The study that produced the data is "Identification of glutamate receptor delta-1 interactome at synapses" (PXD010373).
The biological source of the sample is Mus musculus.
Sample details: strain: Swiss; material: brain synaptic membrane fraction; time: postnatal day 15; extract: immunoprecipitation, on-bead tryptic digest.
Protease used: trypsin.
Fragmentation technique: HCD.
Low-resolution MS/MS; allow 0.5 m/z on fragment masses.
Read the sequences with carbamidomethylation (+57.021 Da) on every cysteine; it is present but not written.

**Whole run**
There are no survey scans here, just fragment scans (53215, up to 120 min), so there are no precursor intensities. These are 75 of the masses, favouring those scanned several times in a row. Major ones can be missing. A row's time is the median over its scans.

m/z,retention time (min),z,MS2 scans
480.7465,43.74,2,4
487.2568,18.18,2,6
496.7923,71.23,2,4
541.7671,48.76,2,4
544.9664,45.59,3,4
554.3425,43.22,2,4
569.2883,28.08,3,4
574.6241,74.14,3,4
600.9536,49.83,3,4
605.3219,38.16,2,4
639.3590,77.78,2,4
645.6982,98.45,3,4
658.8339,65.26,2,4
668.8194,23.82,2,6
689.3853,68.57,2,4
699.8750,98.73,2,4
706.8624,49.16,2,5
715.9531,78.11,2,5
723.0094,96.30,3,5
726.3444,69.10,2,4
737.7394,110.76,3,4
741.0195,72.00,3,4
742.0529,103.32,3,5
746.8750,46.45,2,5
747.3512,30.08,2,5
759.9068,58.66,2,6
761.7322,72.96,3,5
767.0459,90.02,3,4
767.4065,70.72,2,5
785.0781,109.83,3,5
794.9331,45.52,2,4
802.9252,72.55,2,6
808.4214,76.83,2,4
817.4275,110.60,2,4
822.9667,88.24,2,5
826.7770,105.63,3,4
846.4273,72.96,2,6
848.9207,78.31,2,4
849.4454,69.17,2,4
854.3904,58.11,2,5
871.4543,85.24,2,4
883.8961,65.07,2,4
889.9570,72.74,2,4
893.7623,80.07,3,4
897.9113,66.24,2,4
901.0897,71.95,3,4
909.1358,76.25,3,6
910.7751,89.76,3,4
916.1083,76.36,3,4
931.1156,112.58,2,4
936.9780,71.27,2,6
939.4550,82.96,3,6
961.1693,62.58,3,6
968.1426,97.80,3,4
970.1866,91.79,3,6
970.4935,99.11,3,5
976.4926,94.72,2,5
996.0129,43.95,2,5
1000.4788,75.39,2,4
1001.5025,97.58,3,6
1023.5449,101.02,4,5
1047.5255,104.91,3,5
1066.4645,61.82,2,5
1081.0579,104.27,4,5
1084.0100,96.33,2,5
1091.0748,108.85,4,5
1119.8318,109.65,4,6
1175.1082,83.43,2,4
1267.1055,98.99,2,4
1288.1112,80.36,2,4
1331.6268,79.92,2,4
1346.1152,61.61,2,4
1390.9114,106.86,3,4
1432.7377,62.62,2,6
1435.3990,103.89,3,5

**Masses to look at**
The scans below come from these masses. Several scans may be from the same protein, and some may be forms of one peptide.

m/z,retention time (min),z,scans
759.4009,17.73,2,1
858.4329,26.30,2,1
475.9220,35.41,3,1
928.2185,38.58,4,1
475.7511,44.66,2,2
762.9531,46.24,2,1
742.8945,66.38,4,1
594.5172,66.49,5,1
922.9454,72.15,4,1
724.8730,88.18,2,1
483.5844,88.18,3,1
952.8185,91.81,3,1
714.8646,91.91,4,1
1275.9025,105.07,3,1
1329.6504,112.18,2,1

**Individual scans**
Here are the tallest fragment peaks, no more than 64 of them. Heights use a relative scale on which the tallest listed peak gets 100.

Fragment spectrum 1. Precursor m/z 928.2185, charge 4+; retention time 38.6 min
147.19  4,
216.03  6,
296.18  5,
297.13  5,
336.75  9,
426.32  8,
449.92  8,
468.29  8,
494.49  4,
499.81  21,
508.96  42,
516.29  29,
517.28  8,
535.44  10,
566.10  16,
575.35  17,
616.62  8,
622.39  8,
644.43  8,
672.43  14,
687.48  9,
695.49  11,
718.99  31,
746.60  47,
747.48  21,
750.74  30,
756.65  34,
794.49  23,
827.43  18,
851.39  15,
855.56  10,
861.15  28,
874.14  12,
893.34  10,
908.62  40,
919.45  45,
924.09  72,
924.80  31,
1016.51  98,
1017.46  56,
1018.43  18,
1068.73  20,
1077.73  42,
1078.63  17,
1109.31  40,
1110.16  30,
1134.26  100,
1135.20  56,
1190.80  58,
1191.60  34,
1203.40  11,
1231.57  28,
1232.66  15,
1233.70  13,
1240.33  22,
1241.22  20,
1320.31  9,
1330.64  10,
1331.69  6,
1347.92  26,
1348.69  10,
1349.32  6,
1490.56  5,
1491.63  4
Suggested sequence: RTPNNPGNPSNPGPPKTPENSLIVTNPSSTQPNSAK
Est. probability: 0.90
Other possibilities: none
Assigned peaks: {"1134.26": "b22(2+)", "1016.51": "y10", "924.09": "parent-H2O(4+)", "1190.80": "b23(2+)", "1017.46": "y10 M+1", "919.45": "y9", "1077.73": "b21(2+)", "508.96": "y10(2+)", "756.65": "b22(3+)", "718.99": "b21(3+)", "516.29": "y5", "1231.57": "y12", "861.15": "b25(3+)", "1347.92": "b26(2+)", "1240.33": "b24(2+)", "1068.73": "b21-H2O(2+)", "827.43": "b24(3+)", "575.35": "b11(2+)", "851.39": "b8", "1330.64": "y13", "517.28": "y5 M+1", "616.62": "y12(2+)", "644.43": "y6", "426.32": "b8(2+)", "1331.69": "y13 M+1", "147.19": "y1"}

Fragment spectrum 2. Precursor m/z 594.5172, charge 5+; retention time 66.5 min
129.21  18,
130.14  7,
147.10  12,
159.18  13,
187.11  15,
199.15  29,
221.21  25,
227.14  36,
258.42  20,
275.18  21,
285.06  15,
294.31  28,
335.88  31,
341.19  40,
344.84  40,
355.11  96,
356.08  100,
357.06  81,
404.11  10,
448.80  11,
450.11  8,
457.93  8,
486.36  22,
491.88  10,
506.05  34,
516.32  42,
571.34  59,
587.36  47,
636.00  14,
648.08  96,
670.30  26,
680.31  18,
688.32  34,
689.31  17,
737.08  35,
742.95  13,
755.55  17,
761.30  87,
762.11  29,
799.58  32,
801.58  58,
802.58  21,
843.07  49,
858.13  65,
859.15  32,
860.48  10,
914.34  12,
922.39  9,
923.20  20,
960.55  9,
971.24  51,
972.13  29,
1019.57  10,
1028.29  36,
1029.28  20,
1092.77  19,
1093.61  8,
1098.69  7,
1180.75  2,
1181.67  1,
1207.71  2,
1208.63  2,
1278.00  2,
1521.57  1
Suggested sequence: HHLGAATPENPEIELLRLELAEMKEK
Est. probability: 0.99
Other possibilities: none
Assigned peaks: {"648.08": "y16(3+)", "761.30": "y19(3+)", "858.13": "y14(2+)", "801.58": "y13(2+)", "971.24": "y16(2+)", "587.36": "b6", "516.32": "b5", "344.84": "b7(2+)", "1028.29": "y17(2+)", "737.08": "y12(2+)", "688.32": "b7", "294.31": "b6(2+)", "670.30": "b7-H2O", "275.18": "b2", "1092.77": "y18(2+)", "129.21": "y1-H2O or b2-H2O(2+)", "689.31": "b7 M+1", "147.10": "y1", "914.34": "b9", "404.11": "y3", "960.55": "y8-NH3", "922.39": "y15(2+)", "457.93": "b9(2+)"}

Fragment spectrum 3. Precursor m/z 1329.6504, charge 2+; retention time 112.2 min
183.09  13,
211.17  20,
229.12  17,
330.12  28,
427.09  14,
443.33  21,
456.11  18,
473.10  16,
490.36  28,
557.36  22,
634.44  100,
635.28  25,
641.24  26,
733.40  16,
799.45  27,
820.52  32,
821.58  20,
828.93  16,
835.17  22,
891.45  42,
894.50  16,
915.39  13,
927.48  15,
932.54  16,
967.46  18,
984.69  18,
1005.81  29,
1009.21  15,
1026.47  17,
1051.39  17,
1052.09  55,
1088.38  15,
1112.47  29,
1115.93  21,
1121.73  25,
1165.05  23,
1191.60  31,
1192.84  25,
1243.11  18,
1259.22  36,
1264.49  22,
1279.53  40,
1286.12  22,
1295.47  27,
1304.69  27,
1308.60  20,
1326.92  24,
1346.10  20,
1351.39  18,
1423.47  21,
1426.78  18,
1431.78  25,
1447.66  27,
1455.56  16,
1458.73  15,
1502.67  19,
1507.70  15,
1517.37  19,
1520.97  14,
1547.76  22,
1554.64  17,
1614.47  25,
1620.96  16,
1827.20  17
Suggested sequence: TDLLNPEEAEDQLADIASVGSPFAR
Est. probability: 0.90
Other possibilities: none
Assigned peaks: {"634.44": "y6", "891.45": "y9", "1279.53": "y24(2+)", "820.52": "y8", "1112.47": "b10", "330.12": "b3", "490.36": "y4", "1431.78": "y14", "635.28": "y6 M+1", "1165.05": "y22(2+)", "557.36": "b5", "443.33": "b4", "821.58": "y8 M+1", "229.12": "y2-NH3", "733.40": "y7", "894.50": "b8-H2O"}

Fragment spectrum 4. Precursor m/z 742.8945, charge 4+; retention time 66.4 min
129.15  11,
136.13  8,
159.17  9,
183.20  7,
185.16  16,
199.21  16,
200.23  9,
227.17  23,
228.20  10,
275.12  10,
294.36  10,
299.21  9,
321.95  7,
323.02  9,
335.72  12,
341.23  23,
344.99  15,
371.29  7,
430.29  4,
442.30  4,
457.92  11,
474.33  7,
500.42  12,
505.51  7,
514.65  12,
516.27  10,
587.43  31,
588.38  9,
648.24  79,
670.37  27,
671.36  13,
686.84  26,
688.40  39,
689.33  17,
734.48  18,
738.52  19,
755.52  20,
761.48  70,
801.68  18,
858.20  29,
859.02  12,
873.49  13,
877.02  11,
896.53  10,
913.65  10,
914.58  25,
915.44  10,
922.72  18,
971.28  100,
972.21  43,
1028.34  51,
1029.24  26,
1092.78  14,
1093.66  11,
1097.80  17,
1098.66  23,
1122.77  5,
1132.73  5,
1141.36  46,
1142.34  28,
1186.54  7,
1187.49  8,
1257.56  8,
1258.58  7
Same neutral mass as scan 2, in a different charge state and at about the same time. Recurring here: scan 2's b9(2+), y13(2+), y14(2+), y15(2+), y16(2+), y17(2+), y18(2+) and y19(3+).
Suggested sequence: HHLGAATPENPEIELLRLELAEMKEK
Est. probability: 0.90
Other possibilities: none
Assigned peaks: {"971.28": "y16(2+)", "761.48": "y19(3+)", "1028.34": "y17(2+)", "1141.36": "y19(2+)", "688.40": "b7", "587.43": "b6", "858.20": "y14(2+)", "670.37": "b7-H2O", "914.58": "b9", "738.52": "parent-H2O(4+)", "922.72": "y15(2+)", "801.68": "y13(2+)", "689.33": "b7 M+1", "344.99": "b7(2+)", "1092.78": "y18(2+)", "671.36": "b7-H2O M+1", "129.15": "y1-H2O or b2-H2O(2+)", "457.92": "b9(2+)", "915.44": "b9 M+1", "294.36": "b6(2+)", "516.27": "b5", "913.65": "y15-H2O(2+)", "896.53": "b9-H2O", "275.12": "b2", "588.38": "b6 M+1", "371.29": "b3-NH3"}

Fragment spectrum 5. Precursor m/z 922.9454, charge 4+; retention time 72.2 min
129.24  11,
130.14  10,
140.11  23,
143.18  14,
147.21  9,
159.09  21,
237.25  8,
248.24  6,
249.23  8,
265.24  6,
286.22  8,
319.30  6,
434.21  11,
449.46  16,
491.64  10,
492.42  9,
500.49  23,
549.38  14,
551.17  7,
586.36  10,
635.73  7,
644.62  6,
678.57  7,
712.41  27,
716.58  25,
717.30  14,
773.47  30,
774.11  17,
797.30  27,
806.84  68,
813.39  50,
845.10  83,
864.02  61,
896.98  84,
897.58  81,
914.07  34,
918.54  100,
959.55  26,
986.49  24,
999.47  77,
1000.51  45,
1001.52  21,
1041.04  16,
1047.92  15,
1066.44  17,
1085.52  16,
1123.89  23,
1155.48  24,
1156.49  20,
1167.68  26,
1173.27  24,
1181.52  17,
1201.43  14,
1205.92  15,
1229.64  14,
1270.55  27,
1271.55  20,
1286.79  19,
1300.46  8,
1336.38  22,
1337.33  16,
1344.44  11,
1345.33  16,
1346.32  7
Suggested sequence: unassigned

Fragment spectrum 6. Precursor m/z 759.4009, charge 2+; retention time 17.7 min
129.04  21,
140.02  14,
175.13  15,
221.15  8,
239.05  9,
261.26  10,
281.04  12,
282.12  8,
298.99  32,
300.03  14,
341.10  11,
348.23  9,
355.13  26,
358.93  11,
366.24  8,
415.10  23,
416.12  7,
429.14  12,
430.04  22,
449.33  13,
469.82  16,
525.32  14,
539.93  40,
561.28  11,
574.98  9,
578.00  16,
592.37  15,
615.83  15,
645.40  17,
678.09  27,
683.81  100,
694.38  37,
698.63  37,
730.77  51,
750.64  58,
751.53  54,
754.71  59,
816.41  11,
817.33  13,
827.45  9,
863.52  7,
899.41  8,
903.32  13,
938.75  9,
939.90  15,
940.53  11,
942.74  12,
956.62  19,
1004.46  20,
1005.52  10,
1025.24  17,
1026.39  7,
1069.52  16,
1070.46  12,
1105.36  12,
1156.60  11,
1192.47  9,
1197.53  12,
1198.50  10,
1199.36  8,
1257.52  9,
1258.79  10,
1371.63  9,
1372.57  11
Suggested sequence: LATQRQEIESTNK
Est. probability: 0.99
Other possibilities: none
Assigned peaks: {"750.64": "parent-H2O(2+)", "698.63": "b6", "129.04": "y1-H2O", "1069.52": "b9", "578.00": "y5", "449.33": "y4", "1070.46": "b9 M+1", "940.53": "b8", "561.28": "y5-NH3", "1156.60": "b10", "261.26": "y2", "827.45": "b7", "1371.63": "b12", "1257.52": "b11"}

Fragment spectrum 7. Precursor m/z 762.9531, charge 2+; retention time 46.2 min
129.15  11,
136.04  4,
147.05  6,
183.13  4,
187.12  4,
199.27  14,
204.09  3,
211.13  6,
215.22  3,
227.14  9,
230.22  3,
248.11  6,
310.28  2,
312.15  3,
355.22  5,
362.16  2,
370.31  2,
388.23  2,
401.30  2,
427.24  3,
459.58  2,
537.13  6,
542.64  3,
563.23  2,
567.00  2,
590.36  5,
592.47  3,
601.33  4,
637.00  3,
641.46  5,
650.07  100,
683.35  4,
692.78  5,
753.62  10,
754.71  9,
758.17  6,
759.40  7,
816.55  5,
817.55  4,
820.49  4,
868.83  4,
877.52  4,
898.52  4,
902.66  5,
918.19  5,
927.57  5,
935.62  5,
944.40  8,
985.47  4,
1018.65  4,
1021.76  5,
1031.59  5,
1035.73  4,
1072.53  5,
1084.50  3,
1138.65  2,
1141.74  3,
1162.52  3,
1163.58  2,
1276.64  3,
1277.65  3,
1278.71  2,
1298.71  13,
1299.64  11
Suggested sequence: LIPEKQILSDQLK
Est. probability: 0.99
Other possibilities: none
Assigned peaks: {"650.07": "y11(2+)", "199.27": "a2", "1298.71": "y11", "129.15": "y1-H2O", "1299.64": "y11 M+1", "753.62": "parent-H2O(2+)", "227.14": "b2", "147.05": "y1", "590.36": "y5", "816.55": "y7", "935.62": "b8", "927.57": "y8-NH3", "1072.53": "y9", "601.33": "y10(2+)", "388.23": "y3", "370.31": "y3-H2O"}

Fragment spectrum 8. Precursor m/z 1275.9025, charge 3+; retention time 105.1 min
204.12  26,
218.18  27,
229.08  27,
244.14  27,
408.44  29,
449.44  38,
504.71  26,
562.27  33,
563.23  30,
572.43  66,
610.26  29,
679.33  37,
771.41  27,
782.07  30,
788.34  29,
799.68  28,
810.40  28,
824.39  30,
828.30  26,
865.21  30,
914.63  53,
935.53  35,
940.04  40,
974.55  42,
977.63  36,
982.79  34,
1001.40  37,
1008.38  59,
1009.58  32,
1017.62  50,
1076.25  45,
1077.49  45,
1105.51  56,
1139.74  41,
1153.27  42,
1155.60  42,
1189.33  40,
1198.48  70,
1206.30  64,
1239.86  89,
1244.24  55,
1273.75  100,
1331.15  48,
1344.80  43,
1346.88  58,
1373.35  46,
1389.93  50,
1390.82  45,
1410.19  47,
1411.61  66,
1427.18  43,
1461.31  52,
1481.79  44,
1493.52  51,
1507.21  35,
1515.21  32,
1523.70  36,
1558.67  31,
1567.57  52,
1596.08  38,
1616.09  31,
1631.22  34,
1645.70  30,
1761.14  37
Suggested sequence: no confident match

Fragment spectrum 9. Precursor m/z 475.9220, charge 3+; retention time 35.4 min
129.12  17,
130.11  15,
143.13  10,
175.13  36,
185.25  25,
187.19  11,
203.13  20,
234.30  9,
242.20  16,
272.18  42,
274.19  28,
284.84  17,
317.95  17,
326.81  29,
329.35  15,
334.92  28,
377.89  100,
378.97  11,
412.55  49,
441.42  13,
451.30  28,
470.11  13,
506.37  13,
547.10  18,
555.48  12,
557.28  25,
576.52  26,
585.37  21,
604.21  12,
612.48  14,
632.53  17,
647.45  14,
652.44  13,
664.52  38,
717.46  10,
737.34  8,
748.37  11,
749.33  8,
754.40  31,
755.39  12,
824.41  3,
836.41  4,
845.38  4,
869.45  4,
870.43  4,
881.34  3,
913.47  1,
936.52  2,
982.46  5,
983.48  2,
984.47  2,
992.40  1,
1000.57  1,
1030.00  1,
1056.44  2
Suggested sequence: MALQLDPPQKER
Est. probability: 0.99
Other possibilities: none
Assigned peaks: {"377.89": "y6(2+)", "175.13": "y1", "754.40": "y6", "557.28": "b5", "203.13": "b2", "329.35": "y5(2+)", "612.48": "y10(2+)", "470.11": "parent-H2O(3+)", "755.39": "y6 M+1", "982.46": "y8", "869.45": "y7", "983.48": "y8 M+1"}

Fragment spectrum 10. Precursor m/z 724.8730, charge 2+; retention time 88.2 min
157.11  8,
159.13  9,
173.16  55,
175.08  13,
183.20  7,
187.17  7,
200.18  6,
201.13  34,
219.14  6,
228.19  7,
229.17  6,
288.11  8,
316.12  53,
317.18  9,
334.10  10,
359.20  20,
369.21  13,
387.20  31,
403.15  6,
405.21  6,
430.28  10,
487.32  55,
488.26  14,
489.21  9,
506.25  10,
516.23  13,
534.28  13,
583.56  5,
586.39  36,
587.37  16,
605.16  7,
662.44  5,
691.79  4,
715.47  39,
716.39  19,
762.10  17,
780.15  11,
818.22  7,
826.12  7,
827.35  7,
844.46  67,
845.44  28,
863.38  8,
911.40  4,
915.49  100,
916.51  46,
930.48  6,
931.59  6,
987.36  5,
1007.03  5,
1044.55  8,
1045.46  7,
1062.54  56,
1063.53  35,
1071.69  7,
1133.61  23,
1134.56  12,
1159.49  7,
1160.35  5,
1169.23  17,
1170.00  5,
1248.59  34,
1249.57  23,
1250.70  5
Suggested sequence: SLDAFAEEVGAALR
Est. probability: 0.99
Other possibilities: none
Assigned peaks: {"915.49": "y9", "844.46": "y8", "1062.54": "y10", "487.32": "y5", "173.16": "a2", "316.12": "b3", "916.51": "y9 M+1", "715.47": "y7", "586.39": "y6", "1063.53": "y10 M+1", "1248.59": "y12", "201.13": "b2", "387.20": "b4", "845.44": "y8 M+1", "1249.57": "y12 M+1", "1133.61": "y11", "359.20": "y3", "716.39": "y7 M+1", "488.26": "y5 M+1", "175.08": "y1", "516.23": "b5-H2O", "369.21": "b4-H2O", "534.28": "b5", "1134.56": "y11 M+1", "506.25": "a5", "430.28": "y4", "288.11": "a3 or y2", "863.38": "b8", "157.11": "y1-H2O", "1044.55": "y10-H2O", "183.20": "b2-H2O", "605.16": "b6"}

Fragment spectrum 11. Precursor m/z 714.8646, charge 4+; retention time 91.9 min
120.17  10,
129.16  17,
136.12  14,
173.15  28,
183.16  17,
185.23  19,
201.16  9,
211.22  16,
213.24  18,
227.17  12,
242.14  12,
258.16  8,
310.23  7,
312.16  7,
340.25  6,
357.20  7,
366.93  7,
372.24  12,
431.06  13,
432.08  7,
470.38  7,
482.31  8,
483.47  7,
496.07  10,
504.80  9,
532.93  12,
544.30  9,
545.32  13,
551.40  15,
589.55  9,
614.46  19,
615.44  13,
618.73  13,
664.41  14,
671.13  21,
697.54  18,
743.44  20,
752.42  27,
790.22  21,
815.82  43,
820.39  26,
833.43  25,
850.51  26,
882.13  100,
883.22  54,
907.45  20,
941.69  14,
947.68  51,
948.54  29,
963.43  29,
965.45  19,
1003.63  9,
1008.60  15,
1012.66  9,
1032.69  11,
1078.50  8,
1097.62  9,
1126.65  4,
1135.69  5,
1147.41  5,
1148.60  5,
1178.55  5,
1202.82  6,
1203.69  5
Suggested sequence: VILQPLEGIMGSDYINANYVDGYRR
Est. probability: 0.99
Other possibilities: none
Assigned peaks: {"882.13": "y15(2+)", "947.68": "y16(2+)", "815.82": "b15(2+)", "752.42": "y12(2+)", "850.51": "b8", "833.43": "b8-NH3", "671.13": "y11(2+)", "743.44": "y12-H2O(2+)", "185.23": "a2", "614.46": "y10(2+)", "213.24": "b2", "551.40": "b5 or y4", "664.41": "b6", "136.12": "Imm-Y", "1032.69": "y18(2+)", "482.31": "b9(2+)"}

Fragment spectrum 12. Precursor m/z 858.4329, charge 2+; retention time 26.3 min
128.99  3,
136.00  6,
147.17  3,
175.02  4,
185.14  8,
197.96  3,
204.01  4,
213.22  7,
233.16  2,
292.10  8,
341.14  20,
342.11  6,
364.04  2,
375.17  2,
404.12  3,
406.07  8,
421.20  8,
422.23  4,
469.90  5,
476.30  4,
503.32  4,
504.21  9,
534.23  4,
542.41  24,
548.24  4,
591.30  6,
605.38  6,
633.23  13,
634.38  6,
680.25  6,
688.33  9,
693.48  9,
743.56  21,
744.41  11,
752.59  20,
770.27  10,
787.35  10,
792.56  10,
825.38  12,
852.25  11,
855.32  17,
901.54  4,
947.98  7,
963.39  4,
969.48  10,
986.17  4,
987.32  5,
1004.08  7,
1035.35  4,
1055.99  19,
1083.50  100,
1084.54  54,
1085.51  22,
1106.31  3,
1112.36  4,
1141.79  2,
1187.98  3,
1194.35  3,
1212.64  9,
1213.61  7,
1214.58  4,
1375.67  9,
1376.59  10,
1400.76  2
Suggested sequence: LVQYEPPQEEKRAE
Est. probability: 0.99
Other possibilities: none
Assigned peaks: {"1083.50": "y9", "542.41": "y9(2+)", "743.56": "y12-H2O(2+)", "341.14": "b3", "752.59": "y12(2+)", "633.23": "b5", "969.48": "y8-NH3", "504.21": "b4", "688.33": "y11(2+)", "1375.67": "y11", "1212.64": "y10", "185.14": "a2", "213.22": "b2", "136.00": "Imm-Y", "605.38": "a5", "634.38": "b5 M+1", "503.32": "y4", "476.30": "a4", "375.17": "y3"}

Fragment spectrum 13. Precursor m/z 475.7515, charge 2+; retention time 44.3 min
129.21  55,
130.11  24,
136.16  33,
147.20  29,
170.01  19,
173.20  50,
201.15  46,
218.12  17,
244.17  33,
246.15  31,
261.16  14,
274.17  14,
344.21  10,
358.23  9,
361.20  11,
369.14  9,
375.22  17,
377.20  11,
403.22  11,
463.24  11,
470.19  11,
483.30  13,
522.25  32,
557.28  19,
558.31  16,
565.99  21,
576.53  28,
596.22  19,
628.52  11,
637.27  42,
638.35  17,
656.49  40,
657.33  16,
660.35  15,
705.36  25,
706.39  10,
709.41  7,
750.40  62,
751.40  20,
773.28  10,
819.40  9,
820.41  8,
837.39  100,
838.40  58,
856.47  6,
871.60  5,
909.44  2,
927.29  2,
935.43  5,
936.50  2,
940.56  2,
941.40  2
Suggested sequence: ISLDFNNK
Est. probability: 0.99
Other possibilities: none
Assigned peaks: {"837.39": "y7", "750.40": "y6", "838.40": "y7 M+1", "129.21": "y1-H2O", "173.20": "a2", "201.15": "b2", "637.27": "y5", "244.17": "y2-NH3", "522.25": "y4", "147.20": "y1", "751.40": "y6 M+1", "638.35": "y5 M+1", "375.22": "y3", "261.16": "y2", "819.40": "y7-H2O", "358.23": "y3-NH3"}

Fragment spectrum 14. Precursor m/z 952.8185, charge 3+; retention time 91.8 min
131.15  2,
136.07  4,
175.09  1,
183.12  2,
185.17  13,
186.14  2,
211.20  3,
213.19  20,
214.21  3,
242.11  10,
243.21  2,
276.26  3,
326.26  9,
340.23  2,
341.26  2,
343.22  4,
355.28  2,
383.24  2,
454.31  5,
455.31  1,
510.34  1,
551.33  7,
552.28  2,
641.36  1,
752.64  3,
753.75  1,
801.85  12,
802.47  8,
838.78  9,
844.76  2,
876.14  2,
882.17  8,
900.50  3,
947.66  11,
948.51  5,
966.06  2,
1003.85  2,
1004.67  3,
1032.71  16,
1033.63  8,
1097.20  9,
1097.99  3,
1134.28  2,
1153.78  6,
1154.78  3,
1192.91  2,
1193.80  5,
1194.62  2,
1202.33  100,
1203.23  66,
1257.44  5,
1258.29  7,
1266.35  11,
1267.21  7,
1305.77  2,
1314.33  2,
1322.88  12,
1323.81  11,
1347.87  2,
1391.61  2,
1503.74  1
The same neutral mass as scan 11, in a different charge state and at about the same time. Shared peaks include scan 11's b2, y12(2+), y16(2+) and y18(2+).
Suggested sequence: VILQPLEGIMGSDYINANYVDGYRR
Est. probability: 0.99
Other possibilities: none
Assigned peaks: {"1202.33": "y21(2+)", "213.19": "b2", "1032.71": "y18(2+)", "185.17": "a2", "801.85": "y21(3+) or y13-NH3(2+)", "1322.88": "y23(2+)", "947.66": "y16(2+)", "1266.35": "y22(2+)", "1097.20": "y19(2+)", "326.26": "b3", "838.78": "y22-H2O(3+) or y22-NH3(3+)", "454.31": "b4", "136.07": "Imm-Y", "752.64": "y12(2+)", "383.24": "y6(2+)", "1003.85": "y17(2+)", "455.31": "b4 M+1", "175.09": "y1", "1503.74": "y12"}

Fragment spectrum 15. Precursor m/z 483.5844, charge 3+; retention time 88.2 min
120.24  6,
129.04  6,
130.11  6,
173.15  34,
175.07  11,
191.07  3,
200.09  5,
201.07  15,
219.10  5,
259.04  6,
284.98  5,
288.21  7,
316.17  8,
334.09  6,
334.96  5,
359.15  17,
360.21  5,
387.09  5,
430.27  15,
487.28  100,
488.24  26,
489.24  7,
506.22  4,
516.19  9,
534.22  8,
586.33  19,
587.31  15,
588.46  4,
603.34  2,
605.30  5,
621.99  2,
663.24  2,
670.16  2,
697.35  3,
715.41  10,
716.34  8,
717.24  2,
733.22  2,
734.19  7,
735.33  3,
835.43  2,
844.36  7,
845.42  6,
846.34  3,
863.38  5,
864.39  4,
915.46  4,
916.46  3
Same neutral mass as scan 10, at another charge and at about the same time. Shared peaks include that scan's b8, y1, y4, y5, y6, y7, y8 and y9.
Suggested sequence: SLDAFAEEVGAALR
Est. probability: 0.99
Other possibilities: none
Assigned peaks: {"487.28": "y5", "173.15": "a2", "488.24": "y5 M+1", "586.33": "y6", "359.15": "y3 or a4", "201.07": "b2", "430.27": "y4", "175.07": "y1", "715.41": "y7", "516.19": "b5-H2O", "316.17": "b3", "534.22": "b5", "734.19": "b7", "844.36": "y8", "387.09": "b4", "863.38": "b8", "605.30": "b6", "915.46": "y9", "506.22": "a5", "916.46": "y9 M+1", "735.33": "b7 M+1", "697.35": "y7-H2O"}

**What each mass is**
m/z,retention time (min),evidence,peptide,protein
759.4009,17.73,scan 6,LATQRQEIESTNK,Itsn1
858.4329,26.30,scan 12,LVQYEPPQEEKRAE,Mycbp
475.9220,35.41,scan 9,MALQLDPPQKER,Dgkd
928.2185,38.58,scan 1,RTPNNPGNPSNPGPPKTPENSLIVTNPSSTQPNSAK,Cacna1a
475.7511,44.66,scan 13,ISLDFNNK,Dgkd
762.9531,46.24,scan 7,LIPEKQILSDQLK,Itsn1
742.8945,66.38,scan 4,HHLGAATPENPEIELLRLELAEMKEK,Mycbp
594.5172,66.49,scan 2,HHLGAATPENPEIELLRLELAEMKEK,Mycbp
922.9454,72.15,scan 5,unlabelled,-
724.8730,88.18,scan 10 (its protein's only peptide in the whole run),SLDAFAEEVGAALR,Tsr3 (rests on one peptide)
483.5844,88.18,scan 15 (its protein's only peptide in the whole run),SLDAFAEEVGAALR,Tsr3 (rests on one peptide)
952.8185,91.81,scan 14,VILQPLEGIMGSDYINANYVDGYRR,Ptprs
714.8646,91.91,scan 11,VILQPLEGIMGSDYINANYVDGYRR,Ptprs
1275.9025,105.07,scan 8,unlabelled,-
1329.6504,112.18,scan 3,TDLLNPEEAEDQLADIASVGSPFAR,Cacna1a

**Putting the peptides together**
- Scans 1 and 3: 2 peptides of Voltage-dependent P/Q-type calcium channel subunit alpha-1A (Cacna1a, P97445). These scans cover residues 433-457 and 1076-1111 of its 2368 residues.
- Scans 2, 4 and 12: 2 peptides of c-Myc-binding protein (Mycbp, Q9EQS3). These scans cover residues 50-75 and 90-103 of its 103 residues.
- Scans 6 and 7: 2 peptides of Intersectin-1 (Itsn1, Q9Z0R4). These scans cover residues 502-514 and 540-552 of its 1714 residues.
- Scans 9 and 13: 2 peptides of Diacylglycerol kinase delta (Dgkd, E9PUQ8). These scans cover residues 778-785 and 1062-1073 of its 1220 residues.